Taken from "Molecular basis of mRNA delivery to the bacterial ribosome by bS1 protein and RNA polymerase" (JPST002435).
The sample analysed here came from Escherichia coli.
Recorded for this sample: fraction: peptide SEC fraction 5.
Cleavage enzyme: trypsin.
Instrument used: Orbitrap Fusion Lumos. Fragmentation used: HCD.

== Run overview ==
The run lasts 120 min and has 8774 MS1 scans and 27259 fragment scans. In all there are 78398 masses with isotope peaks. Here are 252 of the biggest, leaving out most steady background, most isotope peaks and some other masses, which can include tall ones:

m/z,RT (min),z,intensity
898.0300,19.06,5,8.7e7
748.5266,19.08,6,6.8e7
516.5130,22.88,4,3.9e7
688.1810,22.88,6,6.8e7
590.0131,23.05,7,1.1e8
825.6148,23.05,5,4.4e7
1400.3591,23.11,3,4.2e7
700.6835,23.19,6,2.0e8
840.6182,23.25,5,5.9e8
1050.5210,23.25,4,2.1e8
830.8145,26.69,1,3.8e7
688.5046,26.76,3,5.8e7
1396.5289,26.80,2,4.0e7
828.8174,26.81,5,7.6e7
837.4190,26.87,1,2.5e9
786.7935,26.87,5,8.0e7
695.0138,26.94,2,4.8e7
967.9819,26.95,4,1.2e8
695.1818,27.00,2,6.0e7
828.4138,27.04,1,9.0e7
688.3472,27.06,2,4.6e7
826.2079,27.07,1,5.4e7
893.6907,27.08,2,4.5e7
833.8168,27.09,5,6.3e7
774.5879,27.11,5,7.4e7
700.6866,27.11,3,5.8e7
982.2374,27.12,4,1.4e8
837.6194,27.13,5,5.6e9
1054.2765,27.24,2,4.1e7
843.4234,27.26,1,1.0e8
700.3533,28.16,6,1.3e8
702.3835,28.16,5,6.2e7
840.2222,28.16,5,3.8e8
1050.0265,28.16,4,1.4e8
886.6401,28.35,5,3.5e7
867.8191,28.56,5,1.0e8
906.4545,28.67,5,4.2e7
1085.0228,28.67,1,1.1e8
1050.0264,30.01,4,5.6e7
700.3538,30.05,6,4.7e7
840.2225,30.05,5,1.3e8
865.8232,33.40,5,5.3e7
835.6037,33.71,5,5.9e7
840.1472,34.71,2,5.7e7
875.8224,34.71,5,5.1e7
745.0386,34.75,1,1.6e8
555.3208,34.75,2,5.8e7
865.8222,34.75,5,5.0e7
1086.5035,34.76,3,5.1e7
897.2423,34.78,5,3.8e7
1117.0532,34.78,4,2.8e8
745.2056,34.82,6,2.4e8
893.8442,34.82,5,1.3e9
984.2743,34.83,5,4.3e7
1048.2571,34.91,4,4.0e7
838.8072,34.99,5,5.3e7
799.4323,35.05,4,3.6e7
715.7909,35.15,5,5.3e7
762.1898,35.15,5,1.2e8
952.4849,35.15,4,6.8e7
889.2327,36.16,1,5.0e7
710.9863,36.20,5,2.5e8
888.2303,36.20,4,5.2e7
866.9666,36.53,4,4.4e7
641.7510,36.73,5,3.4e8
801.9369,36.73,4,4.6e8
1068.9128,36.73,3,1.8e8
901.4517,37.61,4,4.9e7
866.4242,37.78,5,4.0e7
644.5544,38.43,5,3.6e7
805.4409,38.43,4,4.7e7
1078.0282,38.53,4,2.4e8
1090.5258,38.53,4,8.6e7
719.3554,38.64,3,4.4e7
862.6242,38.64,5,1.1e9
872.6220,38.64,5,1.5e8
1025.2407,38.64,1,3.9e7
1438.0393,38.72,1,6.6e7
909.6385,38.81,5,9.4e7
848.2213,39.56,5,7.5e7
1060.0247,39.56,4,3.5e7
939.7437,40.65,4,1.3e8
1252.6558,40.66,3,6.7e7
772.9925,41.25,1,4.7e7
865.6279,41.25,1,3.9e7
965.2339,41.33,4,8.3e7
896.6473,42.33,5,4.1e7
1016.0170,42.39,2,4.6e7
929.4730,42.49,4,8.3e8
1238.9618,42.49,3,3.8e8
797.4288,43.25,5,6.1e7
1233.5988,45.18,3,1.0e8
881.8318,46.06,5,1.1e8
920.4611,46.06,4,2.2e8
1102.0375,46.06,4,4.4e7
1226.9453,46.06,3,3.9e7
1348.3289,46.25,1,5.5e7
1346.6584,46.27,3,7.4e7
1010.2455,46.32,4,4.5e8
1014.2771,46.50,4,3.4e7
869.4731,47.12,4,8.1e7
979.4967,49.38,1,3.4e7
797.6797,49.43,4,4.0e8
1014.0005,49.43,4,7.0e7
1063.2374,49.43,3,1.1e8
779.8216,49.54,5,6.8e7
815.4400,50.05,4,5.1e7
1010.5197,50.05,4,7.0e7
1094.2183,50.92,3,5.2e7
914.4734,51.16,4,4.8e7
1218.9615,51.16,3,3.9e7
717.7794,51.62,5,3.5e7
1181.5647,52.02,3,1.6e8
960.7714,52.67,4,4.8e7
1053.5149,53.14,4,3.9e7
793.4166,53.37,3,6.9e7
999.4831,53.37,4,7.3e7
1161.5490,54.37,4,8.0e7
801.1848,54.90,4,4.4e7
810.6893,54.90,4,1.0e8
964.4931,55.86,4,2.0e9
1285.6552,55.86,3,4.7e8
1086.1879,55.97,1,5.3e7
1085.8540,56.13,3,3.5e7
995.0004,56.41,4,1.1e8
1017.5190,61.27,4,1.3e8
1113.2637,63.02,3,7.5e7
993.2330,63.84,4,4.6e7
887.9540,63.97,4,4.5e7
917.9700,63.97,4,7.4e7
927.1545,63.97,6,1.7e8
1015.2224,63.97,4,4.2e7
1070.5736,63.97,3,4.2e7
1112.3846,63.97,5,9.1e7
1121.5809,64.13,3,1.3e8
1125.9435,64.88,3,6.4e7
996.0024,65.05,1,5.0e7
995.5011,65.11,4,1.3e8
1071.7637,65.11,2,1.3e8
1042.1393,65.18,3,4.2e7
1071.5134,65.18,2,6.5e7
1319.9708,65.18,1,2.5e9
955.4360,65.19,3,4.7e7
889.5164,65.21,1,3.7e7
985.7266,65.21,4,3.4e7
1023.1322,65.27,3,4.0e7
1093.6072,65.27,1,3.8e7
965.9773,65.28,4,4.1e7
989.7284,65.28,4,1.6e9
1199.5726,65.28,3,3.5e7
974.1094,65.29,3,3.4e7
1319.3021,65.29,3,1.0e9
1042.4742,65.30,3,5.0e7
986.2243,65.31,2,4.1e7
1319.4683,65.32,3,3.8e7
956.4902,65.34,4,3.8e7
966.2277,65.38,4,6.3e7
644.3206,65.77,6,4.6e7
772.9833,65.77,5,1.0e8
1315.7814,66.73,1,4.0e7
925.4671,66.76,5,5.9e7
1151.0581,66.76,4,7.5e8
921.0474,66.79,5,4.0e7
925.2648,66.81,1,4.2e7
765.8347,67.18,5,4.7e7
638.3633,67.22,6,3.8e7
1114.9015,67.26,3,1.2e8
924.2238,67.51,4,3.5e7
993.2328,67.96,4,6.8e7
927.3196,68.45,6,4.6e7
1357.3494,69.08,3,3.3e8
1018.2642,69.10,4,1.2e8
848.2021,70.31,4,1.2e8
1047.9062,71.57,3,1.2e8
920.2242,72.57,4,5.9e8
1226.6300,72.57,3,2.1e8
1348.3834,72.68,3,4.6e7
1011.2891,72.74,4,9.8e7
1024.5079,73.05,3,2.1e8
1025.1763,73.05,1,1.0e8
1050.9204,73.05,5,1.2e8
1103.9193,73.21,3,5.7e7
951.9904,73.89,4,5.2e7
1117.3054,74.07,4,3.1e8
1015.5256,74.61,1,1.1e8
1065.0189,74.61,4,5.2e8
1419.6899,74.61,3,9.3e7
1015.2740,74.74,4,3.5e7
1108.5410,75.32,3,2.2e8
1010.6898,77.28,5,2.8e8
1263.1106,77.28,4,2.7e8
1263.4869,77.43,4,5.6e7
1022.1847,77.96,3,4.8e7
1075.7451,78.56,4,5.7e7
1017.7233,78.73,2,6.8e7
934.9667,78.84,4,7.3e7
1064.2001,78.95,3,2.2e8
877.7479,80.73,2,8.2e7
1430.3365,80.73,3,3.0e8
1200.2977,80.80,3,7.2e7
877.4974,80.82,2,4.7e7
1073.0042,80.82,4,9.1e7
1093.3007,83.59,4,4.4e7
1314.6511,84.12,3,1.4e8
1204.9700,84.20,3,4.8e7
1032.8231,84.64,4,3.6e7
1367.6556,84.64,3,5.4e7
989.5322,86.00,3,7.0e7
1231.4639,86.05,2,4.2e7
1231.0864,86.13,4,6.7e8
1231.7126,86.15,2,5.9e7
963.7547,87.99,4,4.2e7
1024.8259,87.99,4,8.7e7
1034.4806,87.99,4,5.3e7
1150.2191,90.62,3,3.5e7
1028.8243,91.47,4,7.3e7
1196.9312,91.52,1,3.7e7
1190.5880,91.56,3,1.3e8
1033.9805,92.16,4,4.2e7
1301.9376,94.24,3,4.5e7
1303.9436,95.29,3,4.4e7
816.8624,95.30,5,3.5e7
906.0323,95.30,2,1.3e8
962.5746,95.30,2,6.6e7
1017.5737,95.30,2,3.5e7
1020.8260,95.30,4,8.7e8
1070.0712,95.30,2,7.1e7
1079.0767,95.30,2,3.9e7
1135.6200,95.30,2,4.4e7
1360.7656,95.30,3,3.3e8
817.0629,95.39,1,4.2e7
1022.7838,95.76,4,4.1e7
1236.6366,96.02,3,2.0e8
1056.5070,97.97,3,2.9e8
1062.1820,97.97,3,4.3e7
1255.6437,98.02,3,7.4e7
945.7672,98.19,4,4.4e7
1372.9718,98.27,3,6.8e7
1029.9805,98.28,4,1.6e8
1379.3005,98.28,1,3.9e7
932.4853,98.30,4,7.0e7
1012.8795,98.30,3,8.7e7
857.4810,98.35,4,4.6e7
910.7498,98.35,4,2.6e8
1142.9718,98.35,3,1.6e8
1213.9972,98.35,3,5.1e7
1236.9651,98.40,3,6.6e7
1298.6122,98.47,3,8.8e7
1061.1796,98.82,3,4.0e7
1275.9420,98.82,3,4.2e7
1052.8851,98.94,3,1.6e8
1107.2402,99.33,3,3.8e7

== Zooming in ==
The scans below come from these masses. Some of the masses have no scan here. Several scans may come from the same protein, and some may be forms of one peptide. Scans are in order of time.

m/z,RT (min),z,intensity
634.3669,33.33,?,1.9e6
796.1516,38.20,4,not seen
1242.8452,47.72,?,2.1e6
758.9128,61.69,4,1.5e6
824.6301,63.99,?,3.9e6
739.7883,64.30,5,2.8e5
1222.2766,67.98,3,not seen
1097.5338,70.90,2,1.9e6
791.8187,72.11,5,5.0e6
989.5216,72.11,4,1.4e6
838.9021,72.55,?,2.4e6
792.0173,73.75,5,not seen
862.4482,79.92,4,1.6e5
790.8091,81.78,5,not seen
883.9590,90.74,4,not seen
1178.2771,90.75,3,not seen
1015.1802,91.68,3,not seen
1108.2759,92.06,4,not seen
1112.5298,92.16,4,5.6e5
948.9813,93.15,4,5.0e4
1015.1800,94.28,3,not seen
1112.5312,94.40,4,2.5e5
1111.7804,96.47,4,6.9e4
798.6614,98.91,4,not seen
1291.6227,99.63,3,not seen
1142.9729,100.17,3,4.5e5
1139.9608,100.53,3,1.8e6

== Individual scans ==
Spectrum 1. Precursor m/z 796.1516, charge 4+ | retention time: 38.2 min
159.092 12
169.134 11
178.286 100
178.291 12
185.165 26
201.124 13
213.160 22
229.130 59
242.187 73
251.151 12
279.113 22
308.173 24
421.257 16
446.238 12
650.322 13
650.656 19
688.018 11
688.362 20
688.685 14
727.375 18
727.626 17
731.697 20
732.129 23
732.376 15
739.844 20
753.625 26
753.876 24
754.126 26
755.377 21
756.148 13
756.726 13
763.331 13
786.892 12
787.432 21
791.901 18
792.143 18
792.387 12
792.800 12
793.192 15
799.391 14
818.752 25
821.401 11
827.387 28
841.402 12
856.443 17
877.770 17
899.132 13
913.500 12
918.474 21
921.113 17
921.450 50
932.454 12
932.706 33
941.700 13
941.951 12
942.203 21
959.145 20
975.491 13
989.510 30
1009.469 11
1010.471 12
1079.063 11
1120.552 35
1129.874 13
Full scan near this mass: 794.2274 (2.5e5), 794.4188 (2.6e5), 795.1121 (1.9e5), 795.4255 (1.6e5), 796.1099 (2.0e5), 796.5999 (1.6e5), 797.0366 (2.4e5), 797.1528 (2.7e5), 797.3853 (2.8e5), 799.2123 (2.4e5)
Interpreted peaks:
* 446.238 = y4
* 688.362 = y6
* 787.432 = y7
* 918.474 = y8
* 989.510 = y9
* 1120.552 = y10
* 921.113 = y26^3+
* 753.625 = y28^4+
* 308.173 = b3
* 421.257 = b4
* 650.322 = b19^3+
* 688.018 = b20^3+
* 731.697 = b21^3+
* 755.377 = b22^3+
* 791.901 = p-17^4+
* 650.656 = b19^3+ M+1
* 753.876 = y28^4+ M+1
* 754.126 = y28^4+ M+2
* 921.450 = y26^3+ M+1
Candidate peptides:
#1 AVHIMGLLSAGGVHSHEDHIMAMVELAAER: 90%
Source protein: 2,3-bisphosphoglycerate-independent phosphoglycerate mutase (gpmI, Q8XDE9)

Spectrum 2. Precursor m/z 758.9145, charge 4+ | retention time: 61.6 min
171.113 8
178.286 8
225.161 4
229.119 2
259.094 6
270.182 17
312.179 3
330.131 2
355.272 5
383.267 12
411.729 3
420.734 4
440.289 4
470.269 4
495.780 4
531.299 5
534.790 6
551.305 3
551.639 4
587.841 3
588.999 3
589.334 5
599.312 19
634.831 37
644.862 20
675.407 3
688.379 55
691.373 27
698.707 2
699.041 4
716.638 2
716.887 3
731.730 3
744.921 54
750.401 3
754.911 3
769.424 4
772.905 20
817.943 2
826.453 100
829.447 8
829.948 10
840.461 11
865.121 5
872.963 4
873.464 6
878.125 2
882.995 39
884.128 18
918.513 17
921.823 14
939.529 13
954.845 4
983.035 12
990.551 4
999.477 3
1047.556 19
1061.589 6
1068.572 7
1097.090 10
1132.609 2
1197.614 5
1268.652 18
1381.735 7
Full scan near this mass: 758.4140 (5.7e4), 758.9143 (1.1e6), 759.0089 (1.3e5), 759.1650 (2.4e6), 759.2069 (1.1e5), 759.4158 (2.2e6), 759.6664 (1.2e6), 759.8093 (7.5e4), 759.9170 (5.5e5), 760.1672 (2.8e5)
Interpreted peaks:
* 312.179 = y2
* 675.407 = y5
* 990.551 = y8
* 495.780 = y8^2+
* 1061.589 = y9
* 531.299 = y9^2+
* 587.841 = y10^2+
* 644.862 = y11^2+
* 688.379 = y12^2+
* 744.921 = y13^2+
* 826.453 = y14^2+
* 551.305 = y14^3+
* 882.995 = y15^2+
* 588.999 = y15^3+
* 918.513 = y16^2+
* 983.035 = y17^2+
* 1047.556 = y18^2+
* 698.707 = y18^3+
* 1097.090 = y19^2+
* 731.730 = y19^3+
* 1132.609 = y20^2+
* 865.121 = y24^3+
* 884.128 = y25^3+
* 921.823 = y26^3+
* 954.845 = y27^3+
* 171.113 = b2
* 270.182 = b3
* 383.267 = b4
* 440.289 = b5
* 769.424 = b9
* 840.461 = b10
* 939.529 = b11
* 1068.572 = b12
* 1197.614 = b13
* 1268.652 = b14
* 1381.735 = b15
* 817.943 = y14-17^2+
* 355.272 = a4
* 229.119 = internal VE
* 259.094 = internal EE
* 330.131 = internal EEA
* 551.639 = y14^3+ M+1
* 589.334 = y15^3+ M+1
* 699.041 = y18^3+ M+1
Candidate peptides:
#1 VAVIGGGNTAVEEALYLSNIASEVHLIHR: 99%
Source protein: Thioredoxin reductase (trxB, P0A9P5)

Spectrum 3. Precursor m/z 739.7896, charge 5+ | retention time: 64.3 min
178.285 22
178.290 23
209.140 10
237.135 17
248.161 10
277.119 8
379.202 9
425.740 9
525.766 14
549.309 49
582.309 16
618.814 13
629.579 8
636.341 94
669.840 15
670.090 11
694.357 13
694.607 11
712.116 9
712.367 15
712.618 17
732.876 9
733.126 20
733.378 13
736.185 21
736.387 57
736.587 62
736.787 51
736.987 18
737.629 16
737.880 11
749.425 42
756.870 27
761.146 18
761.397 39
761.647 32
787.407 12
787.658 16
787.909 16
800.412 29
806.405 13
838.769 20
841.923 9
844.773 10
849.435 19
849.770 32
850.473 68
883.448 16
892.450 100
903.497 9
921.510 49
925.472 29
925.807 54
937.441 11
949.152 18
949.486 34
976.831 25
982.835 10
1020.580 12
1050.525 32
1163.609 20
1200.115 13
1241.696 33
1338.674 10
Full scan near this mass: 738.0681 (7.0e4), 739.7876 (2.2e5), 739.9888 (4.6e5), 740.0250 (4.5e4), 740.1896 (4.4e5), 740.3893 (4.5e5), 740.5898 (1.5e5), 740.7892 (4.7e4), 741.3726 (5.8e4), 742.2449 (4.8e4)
Interpreted peaks:
* 248.161 = y2
* 379.202 = y3
* 549.309 = y5
* 636.341 = y6
* 749.425 = y7
* 850.473 = y8
* 425.740 = y8^2+
* 921.510 = y9
* 1020.580 = y10
* 844.773 = y23^3+
* 937.441 = b9
* 1050.525 = b10
* 525.766 = b10^2+
* 1163.609 = b11
* 582.309 = b11^2+
* 1200.115 = b22^2+
* 800.412 = b22^3+
* 849.435 = b23^3+
* 892.450 = b24^3+
* 925.472 = b25^3+
* 949.152 = b26^3+
* 982.835 = b27^3+
* 903.497 = y9-18
* 806.405 = y15-18^2+
* 841.923 = y16-18^2+
* 736.185 = p-18^5+
* 736.387 = p-17^5+
* 277.119 = internal FE
* 736.587 = p-17^5+ M+1
* 736.787 = p-17^5+ M+2
* 736.987 = p-17^5+ M+3
* 849.770 = b23^3+ M+1
* 925.807 = b25^3+ M+1
* 949.486 = b26^3+ M+1
Candidate peptides:
#1 STGNHPIETLLPLYHLHAAGFEFEVATISGLMTK: 90%
Source protein: Protein/nucleic acid deglycase HchA (hchA, Q8XB78)

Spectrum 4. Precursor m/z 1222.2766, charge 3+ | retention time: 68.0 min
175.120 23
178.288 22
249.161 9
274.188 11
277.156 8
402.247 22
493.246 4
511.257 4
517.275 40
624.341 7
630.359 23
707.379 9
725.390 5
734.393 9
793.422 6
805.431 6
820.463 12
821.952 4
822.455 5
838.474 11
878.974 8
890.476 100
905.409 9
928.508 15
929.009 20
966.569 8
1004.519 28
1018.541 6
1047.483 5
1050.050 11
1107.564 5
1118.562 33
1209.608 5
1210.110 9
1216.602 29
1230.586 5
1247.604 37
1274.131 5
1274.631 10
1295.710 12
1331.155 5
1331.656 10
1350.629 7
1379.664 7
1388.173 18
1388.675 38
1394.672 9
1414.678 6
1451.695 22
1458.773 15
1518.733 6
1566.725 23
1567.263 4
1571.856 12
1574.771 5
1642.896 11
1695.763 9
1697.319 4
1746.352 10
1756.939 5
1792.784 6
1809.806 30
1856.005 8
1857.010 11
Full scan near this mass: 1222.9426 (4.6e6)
Interpreted peaks:
* 175.120 = y1
* 274.188 = y2
* 402.247 = y3
* 517.275 = y4
* 630.359 = y5
* 793.422 = y6
* 890.476 = y7
* 1004.519 = y8
* 1118.562 = y9
* 1247.604 = y10
* 1394.672 = y11
* 1451.695 = y12
* 1566.725 = y13
* 1695.763 = y14
* 1809.806 = y15
* 905.409 = y15^2+
* 1047.483 = y18^2+
* 277.156 = b2
* 511.257 = b4
* 624.341 = b5
* 725.390 = b6
* 838.474 = b7
* 966.569 = b8
* 1295.710 = b11
* 1458.773 = b12
* 1571.856 = b13
* 1642.896 = b14
* 821.952 = b14^2+
* 1756.939 = b15
* 878.974 = b15^2+
* 1856.005 = b16
* 928.508 = b16^2+
* 1050.050 = b18^2+
* 1107.564 = b19^2+
* 1209.608 = b21^2+
* 1274.131 = b22^2+
* 1331.155 = b23^2+
* 1388.173 = b24^2+
* 1574.771 = b27^2+
* 1230.586 = y10-17
* 1792.784 = y15-17
* 493.246 = b4-18
* 707.379 = b6-18
* 820.463 = b7-18
* 1379.664 = b24-17^2+
* 249.161 = a2
* 1216.602 = p-17^3+
* 822.455 = b14^2+ M+1
* 929.009 = b16^2+ M+1
* 1210.110 = b21^2+ M+1
* 1274.631 = b22^2+ M+1
* 1331.656 = b23^2+ M+1
* 1388.675 = b24^2+ M+1
* 1857.010 = b16 M+1
Candidate peptides:
#1 YLSFLTLKPTMYIANVNEDGFENNPYLDQVR: 99%
Source protein: Ribosome-binding ATPase YchF (ychF, P0ABU3)

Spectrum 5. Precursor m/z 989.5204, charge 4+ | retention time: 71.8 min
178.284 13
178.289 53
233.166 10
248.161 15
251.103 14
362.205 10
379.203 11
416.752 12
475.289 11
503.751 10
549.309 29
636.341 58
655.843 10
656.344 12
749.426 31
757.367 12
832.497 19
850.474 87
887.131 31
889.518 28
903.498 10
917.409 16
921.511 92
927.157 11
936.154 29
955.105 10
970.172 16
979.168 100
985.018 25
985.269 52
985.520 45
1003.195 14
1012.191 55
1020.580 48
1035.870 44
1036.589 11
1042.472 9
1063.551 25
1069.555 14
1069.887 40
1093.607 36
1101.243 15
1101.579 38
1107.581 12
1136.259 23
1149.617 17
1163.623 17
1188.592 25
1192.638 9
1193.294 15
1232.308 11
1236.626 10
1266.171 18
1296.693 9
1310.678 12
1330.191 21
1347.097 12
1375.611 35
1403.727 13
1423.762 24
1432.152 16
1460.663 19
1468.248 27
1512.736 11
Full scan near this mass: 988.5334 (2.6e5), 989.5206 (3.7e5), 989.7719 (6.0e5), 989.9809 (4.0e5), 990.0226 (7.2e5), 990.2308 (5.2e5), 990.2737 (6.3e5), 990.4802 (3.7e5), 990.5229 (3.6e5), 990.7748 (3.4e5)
Against scan 3, this peptide measures about 260.14 Da heavier. Recurring here: scan 3's y2, y3, y5, y6, y7, y8, y9 and y10. Shifted by that mass, divided by the ion's charge: scan 3's b10 to 1310.678 (b12 here), b10^2+ to 655.843 (b12^2+ here), b11 to 1423.762 (b13 here), b22^2+ to 1330.191 (b24^2+ here), b22^3+ to 887.131 (b24^3+ here).
Interpreted peaks:
* 248.161 = y2
* 379.203 = y3
* 549.309 = y5
* 636.341 = y6
* 749.426 = y7
* 850.474 = y8
* 921.511 = y9
* 1020.580 = y10
* 1149.617 = y11
* 1296.693 = y12
* 1232.308 = y34^3+
* 757.367 = b7
* 1310.678 = b12
* 655.843 = b12^2+
* 1423.762 = b13
* 1163.623 = b21^2+
* 1330.191 = b24^2+
* 887.131 = b24^3+
* 1403.727 = b25^2+
* 936.154 = b25^3+
* 1468.248 = b26^2+
* 979.168 = b26^3+
* 1012.191 = b27^3+
* 1035.870 = b28^3+
* 1069.555 = b29^3+
* 1136.259 = b31^3+
* 903.498 = y9-18
* 233.166 = a2
* 985.018 = p-18^4+
* 985.269 = p-17^4+
* 656.344 = b12^2+ M+1
* 985.520 = p-17^4+ M+1
* 1069.887 = b29^3+ M+1
Candidate peptides:
#1 LFSTGNHPIETLLPLYHLHAAGFEFEVATISGLMTK: 90%
Source protein: Protein/nucleic acid deglycase HchA (hchA, Q8XB78)

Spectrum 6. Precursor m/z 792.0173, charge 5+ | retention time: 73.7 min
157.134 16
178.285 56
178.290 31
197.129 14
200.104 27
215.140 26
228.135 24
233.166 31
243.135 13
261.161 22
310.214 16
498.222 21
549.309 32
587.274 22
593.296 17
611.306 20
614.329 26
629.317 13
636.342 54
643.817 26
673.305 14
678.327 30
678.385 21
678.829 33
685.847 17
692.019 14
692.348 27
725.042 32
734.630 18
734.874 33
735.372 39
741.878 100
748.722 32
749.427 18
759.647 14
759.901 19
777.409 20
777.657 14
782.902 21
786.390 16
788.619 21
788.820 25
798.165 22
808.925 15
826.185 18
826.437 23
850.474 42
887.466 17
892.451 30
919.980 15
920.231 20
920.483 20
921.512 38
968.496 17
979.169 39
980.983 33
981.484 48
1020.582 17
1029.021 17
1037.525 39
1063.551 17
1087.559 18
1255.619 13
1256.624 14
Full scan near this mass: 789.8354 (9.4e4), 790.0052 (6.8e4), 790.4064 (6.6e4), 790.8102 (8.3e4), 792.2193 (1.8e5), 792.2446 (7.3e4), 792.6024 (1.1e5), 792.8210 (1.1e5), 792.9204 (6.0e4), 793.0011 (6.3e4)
Interpreted peaks:
* 549.309 = y5
* 636.342 = y6
* 749.427 = y7
* 850.474 = y8
* 921.512 = y9
* 1020.582 = y10
* 261.161 = b2
* 968.496 = b9
* 887.466 = b24^3+
* 233.166 = a2
* 200.104 = internal AAG
Candidate peptides:
#1 LFSTGN[+0.9840]HPIETLLPLYHLHAAGFEFEVATISGLMTK: 50%
#2 LFSTGNHPIETLLPLYHLHAAGFEFEVATISGLMTK as its M+1 isotope: 35%
#3 something unlisted: 15%
Source protein: Protein/nucleic acid deglycase HchA (hchA, Q8XB78)

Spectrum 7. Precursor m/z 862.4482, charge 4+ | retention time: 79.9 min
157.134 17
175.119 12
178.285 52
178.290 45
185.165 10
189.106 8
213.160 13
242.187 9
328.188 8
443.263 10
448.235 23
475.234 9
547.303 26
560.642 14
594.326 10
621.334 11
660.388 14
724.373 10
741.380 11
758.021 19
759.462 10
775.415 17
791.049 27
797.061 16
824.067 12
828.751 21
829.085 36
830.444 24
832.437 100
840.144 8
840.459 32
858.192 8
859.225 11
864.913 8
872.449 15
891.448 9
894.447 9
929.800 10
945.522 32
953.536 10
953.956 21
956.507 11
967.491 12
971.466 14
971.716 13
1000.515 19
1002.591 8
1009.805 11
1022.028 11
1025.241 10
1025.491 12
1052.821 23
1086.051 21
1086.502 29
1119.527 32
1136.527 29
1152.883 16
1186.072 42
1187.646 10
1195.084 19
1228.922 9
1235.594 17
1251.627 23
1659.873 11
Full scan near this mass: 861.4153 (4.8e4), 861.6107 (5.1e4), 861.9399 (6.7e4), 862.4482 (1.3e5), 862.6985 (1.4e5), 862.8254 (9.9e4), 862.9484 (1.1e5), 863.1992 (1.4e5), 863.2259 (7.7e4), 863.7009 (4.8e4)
Interpreted peaks:
* 175.119 = y1
* 448.235 = y3
* 547.303 = y4
* 660.388 = y5
* 775.415 = y6
* 832.437 = y7
* 945.522 = y8
* 894.447 = y16^2+
* 840.459 = b8
* 953.536 = b9
* 1187.646 = b11
* 594.326 = b11^2+
* 1659.873 = b15
* 830.444 = b15^2+
* 1086.051 = b20^2+
* 724.373 = b20^3+
* 1195.084 = b22^2+
* 797.061 = b22^3+
* 1251.627 = b23^2+
* 872.449 = b24^3+
* 891.448 = b25^3+
* 929.800 = b26^3+
* 967.491 = b27^3+
* 1000.515 = b28^3+
* 1186.072 = b22-18^2+
* 858.192 = p-17^4+
* 185.165 = internal VL-28
* 213.160 = internal VL
* 328.188 = internal DLV
Candidate peptides:
#1 GKDKPTNVLSFPFEVPPGMEMSLLGDLVIC[+57.0215]R: 90%
Source protein: Endoribonuclease YbeY (ybeY, Q8XBK1)

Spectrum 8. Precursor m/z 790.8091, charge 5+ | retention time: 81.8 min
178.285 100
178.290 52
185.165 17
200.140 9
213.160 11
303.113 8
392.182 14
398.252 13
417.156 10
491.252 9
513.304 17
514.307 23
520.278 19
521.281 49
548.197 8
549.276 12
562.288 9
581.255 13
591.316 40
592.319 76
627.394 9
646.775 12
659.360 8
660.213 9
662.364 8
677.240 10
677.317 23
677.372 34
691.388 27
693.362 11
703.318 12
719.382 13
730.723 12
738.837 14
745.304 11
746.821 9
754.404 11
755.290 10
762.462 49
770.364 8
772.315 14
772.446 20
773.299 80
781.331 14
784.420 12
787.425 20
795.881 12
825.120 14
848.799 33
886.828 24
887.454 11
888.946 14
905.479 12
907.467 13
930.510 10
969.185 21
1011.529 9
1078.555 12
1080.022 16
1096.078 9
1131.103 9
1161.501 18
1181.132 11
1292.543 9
Interpreted peaks:
* 907.467 = y7
* 887.454 = y16^2+
* 730.723 = y19^3+
* 1131.103 = y20^2+
* 754.404 = y20^3+
* 787.425 = y21^3+
* 825.120 = y22^3+
* 848.799 = y23^3+
* 1011.529 = y27^3+
* 398.252 = b3
* 770.364 = b6
* 1161.501 = b9
* 581.255 = b9^2+
* 1292.543 = b10
* 646.775 = b10^2+
* 703.318 = b11^2+
* 738.837 = b12^2+
* 592.319 = b5-18
Candidate peptides:
#1 RLQPDC[+57.0215]FEDMIALVALFRPGPLQSGMVDNFIDRK as its M+1 isotope: 90%
Source protein: DNA polymerase III subunit alpha (dnaE, Q8X8X5)

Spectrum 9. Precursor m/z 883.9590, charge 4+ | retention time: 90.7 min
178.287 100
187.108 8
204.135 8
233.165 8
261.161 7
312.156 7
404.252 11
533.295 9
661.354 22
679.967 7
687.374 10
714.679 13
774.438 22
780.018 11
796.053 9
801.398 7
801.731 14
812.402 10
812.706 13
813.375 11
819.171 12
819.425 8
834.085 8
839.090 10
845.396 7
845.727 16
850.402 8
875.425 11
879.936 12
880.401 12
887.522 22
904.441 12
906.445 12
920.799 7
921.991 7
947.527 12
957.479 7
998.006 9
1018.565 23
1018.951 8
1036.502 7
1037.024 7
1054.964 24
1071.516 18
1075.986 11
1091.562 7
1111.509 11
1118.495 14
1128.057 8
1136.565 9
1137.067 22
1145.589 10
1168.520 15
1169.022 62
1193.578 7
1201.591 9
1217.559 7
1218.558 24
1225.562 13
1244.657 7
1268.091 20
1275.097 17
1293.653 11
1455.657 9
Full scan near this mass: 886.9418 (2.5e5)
Interpreted peaks:
* 204.135 = y2
* 404.252 = y4
* 533.295 = y5
* 661.354 = y6
* 774.438 = y7
* 887.522 = y8
* 1018.565 = y9
* 1293.653 = y23^2+
* 1091.562 = y29^3+
* 261.161 = b2
* 947.527 = b8
* 1201.591 = b21^2+
* 187.108 = y2-17
* 233.165 = a2
* 312.156 = internal PVD
* 687.374 = internal PVDVYI
Candidate peptides:
#1 FIPVDVYIPGC[+57.0215]PPRPEAYMQALMLLQESIGK: 90%
Source protein: NADH-quinone oxidoreductase subunit B (nuoB, P0AFC9)

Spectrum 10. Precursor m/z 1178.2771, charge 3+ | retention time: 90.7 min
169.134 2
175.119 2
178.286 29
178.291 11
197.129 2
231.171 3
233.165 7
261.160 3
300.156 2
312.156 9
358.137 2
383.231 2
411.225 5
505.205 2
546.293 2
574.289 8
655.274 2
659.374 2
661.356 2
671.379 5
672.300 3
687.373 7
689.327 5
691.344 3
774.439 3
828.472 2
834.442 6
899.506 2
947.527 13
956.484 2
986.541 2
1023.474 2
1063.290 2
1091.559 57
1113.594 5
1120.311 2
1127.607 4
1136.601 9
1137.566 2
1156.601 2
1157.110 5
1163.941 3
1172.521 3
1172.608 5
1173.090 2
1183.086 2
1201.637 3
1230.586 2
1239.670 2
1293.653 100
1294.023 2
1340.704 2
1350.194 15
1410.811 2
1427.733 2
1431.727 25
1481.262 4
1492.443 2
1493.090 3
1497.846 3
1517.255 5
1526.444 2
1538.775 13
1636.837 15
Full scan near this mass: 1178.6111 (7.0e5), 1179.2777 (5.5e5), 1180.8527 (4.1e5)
The same neutral mass as scan 9, in a different charge state and at about the same time. Shared peaks include scan 9's b2, b8, y6, y7, y23^2+ and y29^3+.
Interpreted peaks:
* 661.356 = y6
* 774.439 = y7
* 1136.601 = y20^2+
* 1293.653 = y23^2+
* 1350.194 = y24^2+
* 1431.727 = y25^2+
* 1481.262 = y26^2+
* 1538.775 = y27^2+
* 1636.837 = y29^2+
* 1091.559 = y29^3+
* 261.160 = b2
* 671.379 = b6
* 834.442 = b7
* 947.527 = b8
* 1427.733 = b25-18^2+
* 233.165 = a2
* 1172.608 = p-17^3+
* 169.134 = internal PV-28
* 197.129 = internal PV
* 312.156 = internal PVD
* 411.225 = internal PVDV
* 574.289 = internal PVDVY
* 687.373 = internal PVDVYI
Candidate peptides:
#1 FIPVDVYIPGC[+57.0215]PPRPEAYMQALMLLQESIGK: 90%
Source protein: NADH-quinone oxidoreductase subunit B (nuoB, P0AFC9)

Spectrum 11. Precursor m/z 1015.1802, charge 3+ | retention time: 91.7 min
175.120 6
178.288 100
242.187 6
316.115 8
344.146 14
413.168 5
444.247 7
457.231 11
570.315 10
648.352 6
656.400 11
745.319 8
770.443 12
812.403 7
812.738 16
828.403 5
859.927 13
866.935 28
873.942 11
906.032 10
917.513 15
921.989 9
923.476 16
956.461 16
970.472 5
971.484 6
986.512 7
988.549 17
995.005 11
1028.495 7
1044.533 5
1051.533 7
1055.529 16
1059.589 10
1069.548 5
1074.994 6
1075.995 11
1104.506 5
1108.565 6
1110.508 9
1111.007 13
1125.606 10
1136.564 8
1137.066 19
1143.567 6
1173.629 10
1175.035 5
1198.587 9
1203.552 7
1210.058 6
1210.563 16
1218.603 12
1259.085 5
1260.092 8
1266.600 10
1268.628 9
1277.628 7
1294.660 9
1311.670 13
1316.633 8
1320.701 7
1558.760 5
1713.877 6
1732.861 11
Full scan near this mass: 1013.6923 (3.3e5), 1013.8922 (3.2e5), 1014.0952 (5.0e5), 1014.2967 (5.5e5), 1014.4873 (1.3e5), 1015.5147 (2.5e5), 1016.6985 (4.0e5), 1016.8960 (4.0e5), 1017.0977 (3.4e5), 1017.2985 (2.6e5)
Interpreted peaks:
* 656.400 = y6
* 770.443 = y7
* 917.513 = y8
* 988.549 = y9
* 1059.589 = y10
* 1173.629 = y11
* 1320.701 = y12
* 1732.861 = y16
* 866.935 = y16^2+
* 923.476 = y17^2+
* 995.005 = y18^2+
* 1044.533 = y19^2+
* 1108.565 = y21^2+
* 344.146 = b3
* 457.231 = b4
* 570.315 = b5
* 828.403 = b7
* 956.461 = b9
* 1055.529 = b10
* 1198.587 = b11
* 1311.670 = b12
* 316.115 = internal EEG
* 413.168 = internal PEGE
Candidate peptides:
#1 DDLLLEEGAVE[+14.0157]LPEGEFNAAFNPE[+14.0157]AVVK: 80%
#2 DDLLLEEGAVE[+14.0157]LPEGEFNAAFNPEAVVK[+14.0157]: 5%
#3 something unlisted: 15%
Source protein: 3-mercaptopyruvate sulfurtransferase (sseA, P58388)

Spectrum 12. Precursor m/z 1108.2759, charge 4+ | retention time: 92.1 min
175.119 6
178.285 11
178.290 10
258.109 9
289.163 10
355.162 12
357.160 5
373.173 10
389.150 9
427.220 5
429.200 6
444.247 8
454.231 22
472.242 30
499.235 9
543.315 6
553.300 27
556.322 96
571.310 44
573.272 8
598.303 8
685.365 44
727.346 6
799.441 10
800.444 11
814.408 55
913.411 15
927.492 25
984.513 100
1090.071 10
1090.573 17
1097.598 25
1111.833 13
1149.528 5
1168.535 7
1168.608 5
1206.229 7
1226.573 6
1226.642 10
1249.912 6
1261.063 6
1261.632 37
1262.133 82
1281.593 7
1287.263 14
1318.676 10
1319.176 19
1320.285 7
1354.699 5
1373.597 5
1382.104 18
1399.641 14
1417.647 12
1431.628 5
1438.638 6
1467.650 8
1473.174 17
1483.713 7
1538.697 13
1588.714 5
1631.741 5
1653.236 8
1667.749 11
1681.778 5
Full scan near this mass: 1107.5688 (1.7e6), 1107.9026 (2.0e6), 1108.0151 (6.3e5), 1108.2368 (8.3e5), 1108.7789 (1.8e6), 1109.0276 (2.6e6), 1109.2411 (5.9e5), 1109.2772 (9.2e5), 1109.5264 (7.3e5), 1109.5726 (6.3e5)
Interpreted peaks:
* 175.119 = y1
* 289.163 = y2
* 556.322 = y5
* 685.365 = y6
* 814.408 = y7
* 927.492 = y8
* 984.513 = y9
* 1097.598 = y10
* 1226.642 = y11
* 1354.699 = y12
* 1261.063 = y21^2+
* 1417.647 = y24^2+
* 1631.741 = y28^2+
* 1168.535 = y31^3+
* 1287.263 = y34^3+
* 1320.285 = y35^3+
* 373.173 = b4
* 472.242 = b5
* 571.310 = b6
* 1168.608 = b12
* 1483.713 = b15
* 1399.641 = b26^2+
* 1473.174 = b27^2+
* 1538.697 = b28^2+
* 355.162 = b4-18
* 454.231 = b5-18
* 553.300 = b6-18
* 444.247 = a5
* 543.315 = a6
* 258.109 = internal QE
* 357.160 = internal PVC[+57.0215]
* 389.150 = internal MQE
* 429.200 = internal EADI
* 499.235 = internal PVC[+57.0215]AA
* 598.303 = internal PVC[+57.0215]AAV
Candidate peptides:
#1 EGSVVVPVC[+57.0215]AAVEADIAELDDEERDEFMQELGLEEPGLNR: 99%
Source protein: Ribosome-binding ATPase YchF (ychF, P0ABU3)

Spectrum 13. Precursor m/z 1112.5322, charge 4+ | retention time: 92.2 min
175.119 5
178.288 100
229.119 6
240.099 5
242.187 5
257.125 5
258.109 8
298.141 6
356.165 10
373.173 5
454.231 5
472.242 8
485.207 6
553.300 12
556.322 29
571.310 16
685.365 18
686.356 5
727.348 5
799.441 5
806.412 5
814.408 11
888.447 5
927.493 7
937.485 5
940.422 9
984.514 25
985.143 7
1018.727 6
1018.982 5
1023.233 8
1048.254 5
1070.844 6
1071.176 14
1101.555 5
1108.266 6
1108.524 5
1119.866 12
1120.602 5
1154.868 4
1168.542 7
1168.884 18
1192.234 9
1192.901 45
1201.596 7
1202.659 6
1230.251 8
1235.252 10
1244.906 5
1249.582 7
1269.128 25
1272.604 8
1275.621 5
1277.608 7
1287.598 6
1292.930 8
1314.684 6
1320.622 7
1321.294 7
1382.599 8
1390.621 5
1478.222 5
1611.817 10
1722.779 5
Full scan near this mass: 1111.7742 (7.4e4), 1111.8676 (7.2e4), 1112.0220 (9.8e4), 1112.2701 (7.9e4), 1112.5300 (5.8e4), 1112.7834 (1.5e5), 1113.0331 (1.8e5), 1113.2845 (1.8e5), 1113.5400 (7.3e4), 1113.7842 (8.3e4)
Interpreted peaks:
* 175.119 = y1
* 556.322 = y5
* 685.365 = y6
* 814.408 = y7
* 927.493 = y8
* 984.514 = y9
* 373.173 = b4
* 472.242 = b5
* 571.310 = b6
* 1277.608 = b24^2+
* 454.231 = b5-18
* 553.300 = b6-18
* 1722.779 = b31-18^2+
Candidate peptides:
#1 EGSVVVPVC[+57.0215]AAVEADIAELDDEERDEFM[+15.9949]QELGLEEPGLNR as its M+1 isotope: 75%
#2 EGSVVVPVC[+57.0215]AAVEADIAELDDEERDEFM[+15.9949]Q[+0.9840]ELGLEEPGLNR: 10%
Source protein: Ribosome-binding ATPase YchF (ychF, P0ABU3)

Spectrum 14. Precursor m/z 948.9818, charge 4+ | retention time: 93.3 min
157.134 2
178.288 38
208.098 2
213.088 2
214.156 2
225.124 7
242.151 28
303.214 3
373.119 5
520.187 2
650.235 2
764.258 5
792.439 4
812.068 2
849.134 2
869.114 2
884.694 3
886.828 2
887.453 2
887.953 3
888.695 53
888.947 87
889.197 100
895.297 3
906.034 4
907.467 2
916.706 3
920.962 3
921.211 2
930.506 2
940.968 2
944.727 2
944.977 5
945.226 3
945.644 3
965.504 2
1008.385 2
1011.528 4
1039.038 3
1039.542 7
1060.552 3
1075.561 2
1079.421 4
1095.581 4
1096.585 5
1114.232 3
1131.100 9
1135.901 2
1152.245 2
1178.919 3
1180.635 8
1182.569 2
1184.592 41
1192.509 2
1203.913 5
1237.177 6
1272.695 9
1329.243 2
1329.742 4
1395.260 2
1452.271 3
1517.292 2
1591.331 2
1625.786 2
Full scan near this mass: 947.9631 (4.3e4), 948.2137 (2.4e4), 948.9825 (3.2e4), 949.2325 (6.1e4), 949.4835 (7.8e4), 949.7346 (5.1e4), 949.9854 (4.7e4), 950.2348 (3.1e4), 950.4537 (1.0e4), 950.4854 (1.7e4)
Interpreted peaks:
* 303.214 = y2
* 792.439 = y6
* 907.467 = y7
* 887.453 = y16^2+
* 965.504 = y17^2+
* 1039.038 = y18^2+
* 1095.581 = y19^2+
* 1131.100 = y20^2+
* 1180.635 = y21^2+
* 1237.177 = y22^2+
* 1272.695 = y23^2+
* 1329.243 = y24^2+
* 1452.271 = y26^2+
* 1011.528 = y27^3+
* 1060.552 = y28^3+
* 1152.245 = y30^3+
* 1184.592 = y31^3+
* 888.695 = y31^4+
* 242.151 = b2
* 225.124 = b2-17
* 214.156 = a2
* 944.727 = p-17^4+
* 373.119 = internal PDC[+57.0215]
* 520.187 = internal PDC[+57.0215]F
* 764.258 = internal PDC[+57.0215]FED
* 887.953 = y16^2+ M+1
* 888.947 = y31^4+ M+1
* 889.197 = y31^4+ M+2
* 944.977 = p-17^4+ M+1
* 945.226 = p-17^4+ M+2
* 1039.542 = y18^2+ M+1
* 1329.742 = y24^2+ M+1
Candidate peptides:
#1 LQPDC[+57.0215]FEDMIALVALFRPGPLQSGMVDNFIDRK: 99%
Source protein: DNA polymerase III subunit alpha (dnaE, Q8X8X5)

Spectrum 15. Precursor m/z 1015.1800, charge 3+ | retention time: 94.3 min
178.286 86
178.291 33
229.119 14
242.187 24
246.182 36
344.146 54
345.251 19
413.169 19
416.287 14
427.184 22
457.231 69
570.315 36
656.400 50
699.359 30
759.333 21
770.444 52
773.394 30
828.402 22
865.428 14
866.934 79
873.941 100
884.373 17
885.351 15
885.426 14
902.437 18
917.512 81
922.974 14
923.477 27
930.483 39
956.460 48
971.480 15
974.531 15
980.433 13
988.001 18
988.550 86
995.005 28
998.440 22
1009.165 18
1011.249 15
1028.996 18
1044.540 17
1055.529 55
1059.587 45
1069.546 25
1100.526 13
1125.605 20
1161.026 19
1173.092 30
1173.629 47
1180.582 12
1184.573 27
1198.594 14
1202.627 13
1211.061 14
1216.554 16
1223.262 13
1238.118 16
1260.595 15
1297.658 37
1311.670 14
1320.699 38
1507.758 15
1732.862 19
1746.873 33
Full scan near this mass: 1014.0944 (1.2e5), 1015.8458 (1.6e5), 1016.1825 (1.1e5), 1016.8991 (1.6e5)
Interpreted peaks:
* 246.182 = y2
* 345.251 = y3
* 416.287 = y4
* 656.400 = y6
* 770.444 = y7
* 917.512 = y8
* 988.550 = y9
* 1059.587 = y10
* 1173.629 = y11
* 1320.699 = y12
* 1732.862 = y16
* 866.934 = y16^2+
* 923.477 = y17^2+
* 995.005 = y18^2+
* 1044.540 = y19^2+
* 1173.092 = y22^2+
* 344.146 = b3
* 457.231 = b4
* 570.315 = b5
* 699.359 = b6
* 828.402 = b7
* 885.426 = b8
* 956.460 = b9
* 1055.529 = b10
* 1198.594 = b11
* 1311.670 = b12
* 1180.582 = b11-18
* 229.119 = internal DL
* 413.169 = internal PEGE
Candidate peptides:
#1 DDLLLEEGAVE[+14.0157]LPEGEFNAAFNPE[+14.0157]AVVK: 50%
#2 DDLLLEEGAVELPEGE[+14.0157]FNAAFNPE[+14.0157]AVVK: 20%
#3 DDLLLEEGAVELPE[+14.0157]GEFNAAFNPE[+14.0157]AVVK: 15%
Source protein: 3-mercaptopyruvate sulfurtransferase (sseA, P58388)

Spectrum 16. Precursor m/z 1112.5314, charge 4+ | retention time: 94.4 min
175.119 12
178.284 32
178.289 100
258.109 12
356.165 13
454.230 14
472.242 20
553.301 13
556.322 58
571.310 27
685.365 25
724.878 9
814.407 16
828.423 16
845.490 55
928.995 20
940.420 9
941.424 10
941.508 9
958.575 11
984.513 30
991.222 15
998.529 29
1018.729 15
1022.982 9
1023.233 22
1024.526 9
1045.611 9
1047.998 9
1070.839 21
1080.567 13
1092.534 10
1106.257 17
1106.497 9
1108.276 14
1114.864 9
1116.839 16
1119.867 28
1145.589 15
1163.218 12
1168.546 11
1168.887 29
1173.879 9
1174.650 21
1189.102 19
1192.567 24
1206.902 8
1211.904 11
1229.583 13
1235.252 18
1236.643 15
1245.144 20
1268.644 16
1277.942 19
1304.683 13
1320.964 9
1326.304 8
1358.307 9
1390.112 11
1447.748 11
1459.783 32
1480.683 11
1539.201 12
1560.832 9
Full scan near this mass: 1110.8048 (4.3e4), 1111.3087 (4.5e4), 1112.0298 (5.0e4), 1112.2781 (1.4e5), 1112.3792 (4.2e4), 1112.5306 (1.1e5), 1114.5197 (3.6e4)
Interpreted peaks:
* 175.119 = y1
* 556.322 = y5
* 685.365 = y6
* 814.407 = y7
* 984.513 = y9
* 1173.879 = y31^3+
* 472.242 = b5
* 571.310 = b6
* 1080.567 = y10-17
* 454.230 = b5-18
* 553.301 = b6-18
Candidate peptides:
#1 EGSVVVPVC[+57.0215]AAVEADIAELDDEERDEFM[+15.9949]QELGLEEPGLNR as its M+1 isotope: 60%
#2 something unlisted: 40%
Source protein: Ribosome-binding ATPase YchF (ychF, P0ABU3), if the peptide is right

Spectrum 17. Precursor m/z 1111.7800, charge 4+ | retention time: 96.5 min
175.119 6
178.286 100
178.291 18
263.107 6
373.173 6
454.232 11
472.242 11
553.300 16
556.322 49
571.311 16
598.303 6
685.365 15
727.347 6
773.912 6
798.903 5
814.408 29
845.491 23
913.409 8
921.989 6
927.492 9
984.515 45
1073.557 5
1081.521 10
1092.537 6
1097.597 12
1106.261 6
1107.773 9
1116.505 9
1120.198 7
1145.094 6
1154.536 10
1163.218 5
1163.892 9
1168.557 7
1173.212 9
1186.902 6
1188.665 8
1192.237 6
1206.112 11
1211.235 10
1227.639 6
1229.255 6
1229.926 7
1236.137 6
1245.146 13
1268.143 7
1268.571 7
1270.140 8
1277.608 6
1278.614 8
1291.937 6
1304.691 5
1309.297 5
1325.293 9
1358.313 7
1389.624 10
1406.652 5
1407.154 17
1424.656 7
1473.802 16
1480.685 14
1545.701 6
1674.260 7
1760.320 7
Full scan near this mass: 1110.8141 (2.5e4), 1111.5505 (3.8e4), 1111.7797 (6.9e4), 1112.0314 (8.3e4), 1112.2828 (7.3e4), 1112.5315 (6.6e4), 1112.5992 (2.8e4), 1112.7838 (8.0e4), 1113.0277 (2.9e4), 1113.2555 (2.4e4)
Interpreted peaks: -
Candidate peptides: unassigned

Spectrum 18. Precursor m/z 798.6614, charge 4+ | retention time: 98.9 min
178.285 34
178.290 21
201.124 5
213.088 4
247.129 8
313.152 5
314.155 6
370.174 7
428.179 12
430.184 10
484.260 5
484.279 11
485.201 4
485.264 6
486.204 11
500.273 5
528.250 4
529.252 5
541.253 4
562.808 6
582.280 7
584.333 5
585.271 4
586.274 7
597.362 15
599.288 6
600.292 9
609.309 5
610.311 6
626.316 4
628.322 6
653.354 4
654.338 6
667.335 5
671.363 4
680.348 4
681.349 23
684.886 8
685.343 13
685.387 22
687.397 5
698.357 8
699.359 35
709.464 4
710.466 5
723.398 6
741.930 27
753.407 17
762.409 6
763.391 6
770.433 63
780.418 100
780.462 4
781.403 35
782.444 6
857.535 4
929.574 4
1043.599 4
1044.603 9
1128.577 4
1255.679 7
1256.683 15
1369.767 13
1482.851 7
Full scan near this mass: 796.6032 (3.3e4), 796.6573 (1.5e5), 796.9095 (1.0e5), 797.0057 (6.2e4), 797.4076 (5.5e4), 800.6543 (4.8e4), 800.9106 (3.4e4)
Interpreted peaks:
* 247.129 = y2
* 201.124 = b2
* 500.273 = b5
* 680.348 = b7-18
Candidate peptides:
#1 LSDIAPTMLSLMGMEIPQEMTGKPLFIVE: 60%
#2 something unlisted: 40%
Source protein: 2,3-bisphosphoglycerate-independent phosphoglycerate mutase (gpmI, Q8XDE9), if the peptide is right

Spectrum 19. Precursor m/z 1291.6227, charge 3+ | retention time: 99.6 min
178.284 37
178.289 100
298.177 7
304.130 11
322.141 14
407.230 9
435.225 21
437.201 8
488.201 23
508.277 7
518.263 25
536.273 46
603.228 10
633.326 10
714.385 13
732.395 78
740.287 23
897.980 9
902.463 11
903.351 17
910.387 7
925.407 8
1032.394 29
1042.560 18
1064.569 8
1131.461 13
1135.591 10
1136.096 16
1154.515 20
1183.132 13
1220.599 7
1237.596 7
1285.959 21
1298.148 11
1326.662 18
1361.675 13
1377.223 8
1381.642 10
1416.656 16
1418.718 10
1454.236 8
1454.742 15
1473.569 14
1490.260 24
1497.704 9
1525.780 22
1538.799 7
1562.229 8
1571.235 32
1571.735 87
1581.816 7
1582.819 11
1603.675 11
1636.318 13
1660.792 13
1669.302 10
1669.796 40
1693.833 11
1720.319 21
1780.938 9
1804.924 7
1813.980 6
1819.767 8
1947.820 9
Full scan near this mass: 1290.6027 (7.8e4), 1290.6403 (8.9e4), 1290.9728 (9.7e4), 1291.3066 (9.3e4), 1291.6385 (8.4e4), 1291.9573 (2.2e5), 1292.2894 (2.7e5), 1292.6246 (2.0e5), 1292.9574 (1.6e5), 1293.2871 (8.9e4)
Interpreted peaks:
* 488.201 = y4
* 603.228 = y5
* 740.287 = y6
* 903.351 = y7
* 1032.394 = y8
* 1131.461 = y9
* 1603.675 = y13
* 1947.820 = y16
* 1571.235 = y29^2+
* 1669.302 = y31^2+
* 322.141 = b3
* 435.225 = b4
* 536.273 = b5
* 633.326 = b6
* 732.395 = b7
* 1042.560 = b11
* 1473.569 = y12-17
* 1562.229 = y29-18^2+
* 1660.792 = y31-17^2+
* 304.130 = b3-18
* 518.263 = b5-18
* 714.385 = b7-18
* 407.230 = a4
* 508.277 = a5
* 298.177 = internal TPV
* 1571.735 = y29^2+ M+1
Candidate peptides:
#1 ASYITPVPGGVGPMTVATLIENTLQAC[+57.0215]VEYHDPQDE: 90%
Source protein: Bifunctional protein FolD (folD, P24186)

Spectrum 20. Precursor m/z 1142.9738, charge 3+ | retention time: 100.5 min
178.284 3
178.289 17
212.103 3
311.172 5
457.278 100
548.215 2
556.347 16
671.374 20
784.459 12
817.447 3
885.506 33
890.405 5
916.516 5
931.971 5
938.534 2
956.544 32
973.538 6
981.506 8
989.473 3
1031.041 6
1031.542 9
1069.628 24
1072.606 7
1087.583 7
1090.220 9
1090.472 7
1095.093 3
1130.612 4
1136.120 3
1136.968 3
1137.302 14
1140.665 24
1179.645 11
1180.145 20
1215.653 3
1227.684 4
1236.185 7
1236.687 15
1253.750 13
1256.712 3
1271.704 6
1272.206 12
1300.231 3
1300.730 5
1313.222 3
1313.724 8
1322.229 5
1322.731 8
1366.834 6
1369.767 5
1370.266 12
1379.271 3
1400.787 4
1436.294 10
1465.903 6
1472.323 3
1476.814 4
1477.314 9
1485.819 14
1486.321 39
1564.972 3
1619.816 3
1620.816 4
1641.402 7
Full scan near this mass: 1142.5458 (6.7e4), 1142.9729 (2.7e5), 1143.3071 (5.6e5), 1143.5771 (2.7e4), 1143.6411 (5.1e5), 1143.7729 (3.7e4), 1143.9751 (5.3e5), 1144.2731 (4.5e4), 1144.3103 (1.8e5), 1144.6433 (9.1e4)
Interpreted peaks:
* 457.278 = y4
* 556.347 = y5
* 671.374 = y6
* 784.459 = y7
* 885.506 = y8
* 956.544 = y9
* 1069.628 = y10
* 1140.665 = y11
* 1253.750 = y12
* 1366.834 = y13
* 1465.903 = y14
* 1564.972 = y15
* 1227.684 = y25^2+
* 973.538 = b9
* 1072.606 = b10
* 1619.816 = b16
* 931.971 = b19^2+
* 981.506 = b20^2+
* 1031.041 = b21^2+
* 1087.583 = b22^2+
* 1179.645 = b24^2+
* 1236.185 = b25^2+
* 1271.704 = b26^2+
* 1322.229 = b27^2+
* 1436.294 = b29^2+
* 1485.819 = b30^2+
* 938.534 = y9-18
* 1313.222 = b27-18^2+
* 1313.724 = b27-17^2+
* 1369.767 = b28-18^2+
* 1370.266 = b28-17^2+
* 1476.814 = b30-18^2+
* 1477.314 = b30-17^2+
* 1136.968 = p-18^3+
* 1137.302 = p-17^3+
* 212.103 = internal PN
* 311.172 = internal VPN
* 1031.542 = b21^2+ M+1
* 1180.145 = b24^2+ M+1
* 1236.687 = b25^2+ M+1
* 1272.206 = b26^2+ M+1
* 1322.731 = b27^2+ M+1
* 1486.321 = b30^2+ M+1
* 1620.816 = b16 M+1
Candidate peptides:
#1 GVSYDKPIIVSC[+57.0215]GSGVTAAVVLLALATLDVPNVK: 90%
Source protein: 3-mercaptopyruvate sulfurtransferase (sseA, P58388)

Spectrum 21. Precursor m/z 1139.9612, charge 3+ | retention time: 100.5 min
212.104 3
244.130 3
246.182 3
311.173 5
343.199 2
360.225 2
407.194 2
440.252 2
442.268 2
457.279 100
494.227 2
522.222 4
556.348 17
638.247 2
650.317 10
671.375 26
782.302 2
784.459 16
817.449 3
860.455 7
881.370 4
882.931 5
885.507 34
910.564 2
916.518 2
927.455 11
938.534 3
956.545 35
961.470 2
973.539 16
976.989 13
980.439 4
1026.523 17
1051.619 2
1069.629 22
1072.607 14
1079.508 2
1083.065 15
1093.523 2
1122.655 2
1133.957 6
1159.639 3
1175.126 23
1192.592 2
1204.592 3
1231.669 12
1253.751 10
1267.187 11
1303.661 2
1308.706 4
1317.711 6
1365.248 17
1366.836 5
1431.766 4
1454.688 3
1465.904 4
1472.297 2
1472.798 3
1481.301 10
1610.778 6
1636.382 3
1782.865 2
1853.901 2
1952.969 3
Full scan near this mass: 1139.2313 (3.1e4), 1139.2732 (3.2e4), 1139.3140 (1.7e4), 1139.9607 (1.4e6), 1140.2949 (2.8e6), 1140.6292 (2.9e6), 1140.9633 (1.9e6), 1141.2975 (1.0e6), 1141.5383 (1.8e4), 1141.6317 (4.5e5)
Relative to scan 20, the neutral mass is about 9.04 Da lighter. The peaks in common include scan 20's y6, y7, y8, y9, y10, y12, y13 and y14. Moved by the same mass, divided by the ion's charge: that scan's b16 to 1610.778, b19^2+ to 927.455, b20^2+ to 976.989, b21^2+ to 1026.523, b22^2+ to 1083.065.
Interpreted peaks:
* 246.182 = y2
* 360.225 = y3
* 457.279 = y4
* 556.348 = y5
* 671.375 = y6
* 784.459 = y7
* 885.507 = y8
* 956.545 = y9
* 1069.629 = y10
* 1253.751 = y12
* 1366.836 = y13
* 1465.904 = y14
* 244.130 = b3
* 407.194 = b4
* 522.222 = b5
* 650.317 = b6
* 860.455 = b8
* 973.539 = b9
* 1072.607 = b10
* 1159.639 = b11
* 1454.688 = b14
* 1610.778 = b16
* 1782.865 = b18
* 1853.901 = b19
* 927.455 = b19^2+
* 1952.969 = b20
* 976.989 = b20^2+
* 1026.523 = b21^2+
* 1083.065 = b22^2+
* 1175.126 = b24^2+
* 1231.669 = b25^2+
* 1267.187 = b26^2+
* 1317.711 = b27^2+
* 1431.766 = b29^2+
* 1481.301 = b30^2+
* 1636.382 = b33^2+
* 343.199 = y3-17
* 440.252 = y4-17
* 938.534 = y9-18
* 1051.619 = y10-18
* 1122.655 = y11-18
* 882.931 = b18-18^2+
* 1308.706 = b27-18^2+
* 1365.248 = b28-18^2+
* 1472.297 = b30-18^2+
* 1472.798 = b30-17^2+
* 494.227 = a5
* 1133.957 = p-18^3+
* 212.104 = internal PN
* 311.173 = internal VPN
Candidate peptides:
#1 GVSYDKPIIVSC[+47.9847]GSGVTAAVVLLALATLDVPNVK: 85%
#2 something unlisted: 15%
Source protein: 3-mercaptopyruvate sulfurtransferase (sseA, P58388)

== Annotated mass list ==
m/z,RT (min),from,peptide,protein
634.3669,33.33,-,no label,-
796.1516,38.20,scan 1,AVHIMGLLSAGGVHSHEDHIMAMVELAAER,gpmI
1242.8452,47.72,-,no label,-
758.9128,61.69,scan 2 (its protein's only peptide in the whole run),VAVIGGGNTAVEEALYLSNIASEVHLIHR,trxB (rests on one peptide)
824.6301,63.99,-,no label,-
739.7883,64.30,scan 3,STGNHPIETLLPLYHLHAAGFEFEVATISGLMTK,hchA
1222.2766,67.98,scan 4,YLSFLTLKPTMYIANVNEDGFENNPYLDQVR,ychF
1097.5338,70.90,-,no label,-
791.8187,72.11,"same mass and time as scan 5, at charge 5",LFSTGNHPIETLLPLYHLHAAGFEFEVATISGLMTK,hchA
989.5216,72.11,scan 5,LFSTGNHPIETLLPLYHLHAAGFEFEVATISGLMTK,hchA
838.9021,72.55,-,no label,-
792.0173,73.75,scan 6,LFSTGN[+0.9840]HPIETLLPLYHLHAAGFEFEVATISGLMTK (uncertain),hchA
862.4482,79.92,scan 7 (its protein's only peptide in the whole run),GKDKPTNVLSFPFEVPPGMEMSLLGDLVIC[+57.0215]R,ybeY (rests on one peptide)
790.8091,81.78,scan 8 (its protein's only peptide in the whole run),RLQPDC[+57.0215]FEDMIALVALFRPGPLQSGMVDNFIDRK as its M+1 isotope,dnaE (rests on one peptide)
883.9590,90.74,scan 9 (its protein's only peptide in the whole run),FIPVDVYIPGC[+57.0215]PPRPEAYMQALMLLQESIGK,nuoB (rests on one peptide)
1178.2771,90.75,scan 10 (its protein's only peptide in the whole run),FIPVDVYIPGC[+57.0215]PPRPEAYMQALMLLQESIGK,nuoB (rests on one peptide)
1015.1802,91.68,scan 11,DDLLLEEGAVE[+14.0157]LPEGEFNAAFNPE[+14.0157]AVVK (site uncertain),sseA
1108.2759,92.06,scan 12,EGSVVVPVC[+57.0215]AAVEADIAELDDEERDEFMQELGLEEPGLNR,ychF
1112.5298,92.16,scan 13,EGSVVVPVC[+57.0215]AAVEADIAELDDEERDEFM[+15.9949]QELGLEEPGLNR as its M+1 isotope (uncertain),ychF
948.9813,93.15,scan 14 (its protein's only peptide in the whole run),LQPDC[+57.0215]FEDMIALVALFRPGPLQSGMVDNFIDRK,dnaE (rests on one peptide)
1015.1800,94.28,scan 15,DDLLLEEGAVE[+14.0157]LPEGEFNAAFNPE[+14.0157]AVVK (site uncertain),sseA
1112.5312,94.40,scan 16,EGSVVVPVC[+57.0215]AAVEADIAELDDEERDEFM[+15.9949]QELGLEEPGLNR as its M+1 isotope (uncertain),"ychF, if the peptide is right"
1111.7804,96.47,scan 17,no label,-
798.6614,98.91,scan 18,LSDIAPTMLSLMGMEIPQEMTGKPLFIVE (uncertain),"gpmI, if the peptide is right"
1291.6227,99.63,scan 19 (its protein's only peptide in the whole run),ASYITPVPGGVGPMTVATLIENTLQAC[+57.0215]VEYHDPQDE,folD (rests on one peptide)
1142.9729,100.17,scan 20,GVSYDKPIIVSC[+57.0215]GSGVTAAVVLLALATLDVPNVK,sseA
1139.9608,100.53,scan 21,GVSYDKPIIVSC[+47.9847]GSGVTAAVVLLALATLDVPNVK,sseA

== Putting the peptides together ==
- Scans 3, 5 and 6: 2 peptides of Protein/nucleic acid deglycase HchA (hchA, Q8XB78). These scans cover residues 68-103 of its 283 residues.
- Scans 4, 12 and 13: 2 peptides of Ribosome-binding ATPase YchF (ychF, P0ABU3). These scans cover residues 193-223 and 229-268 of its 363 residues. Scan 16 may belong here too.
- Scans 8 and 14: 2 peptides of DNA polymerase III subunit alpha (dnaE, Q8X8X5). These scans cover residues 622-655 of its 1160 residues.
- Scans 11, 15, 20 and 21: 2 peptides of 3-mercaptopyruvate sulfurtransferase (sseA, P58388). These scans cover residues 129-156 and 227-260 of its 281 residues.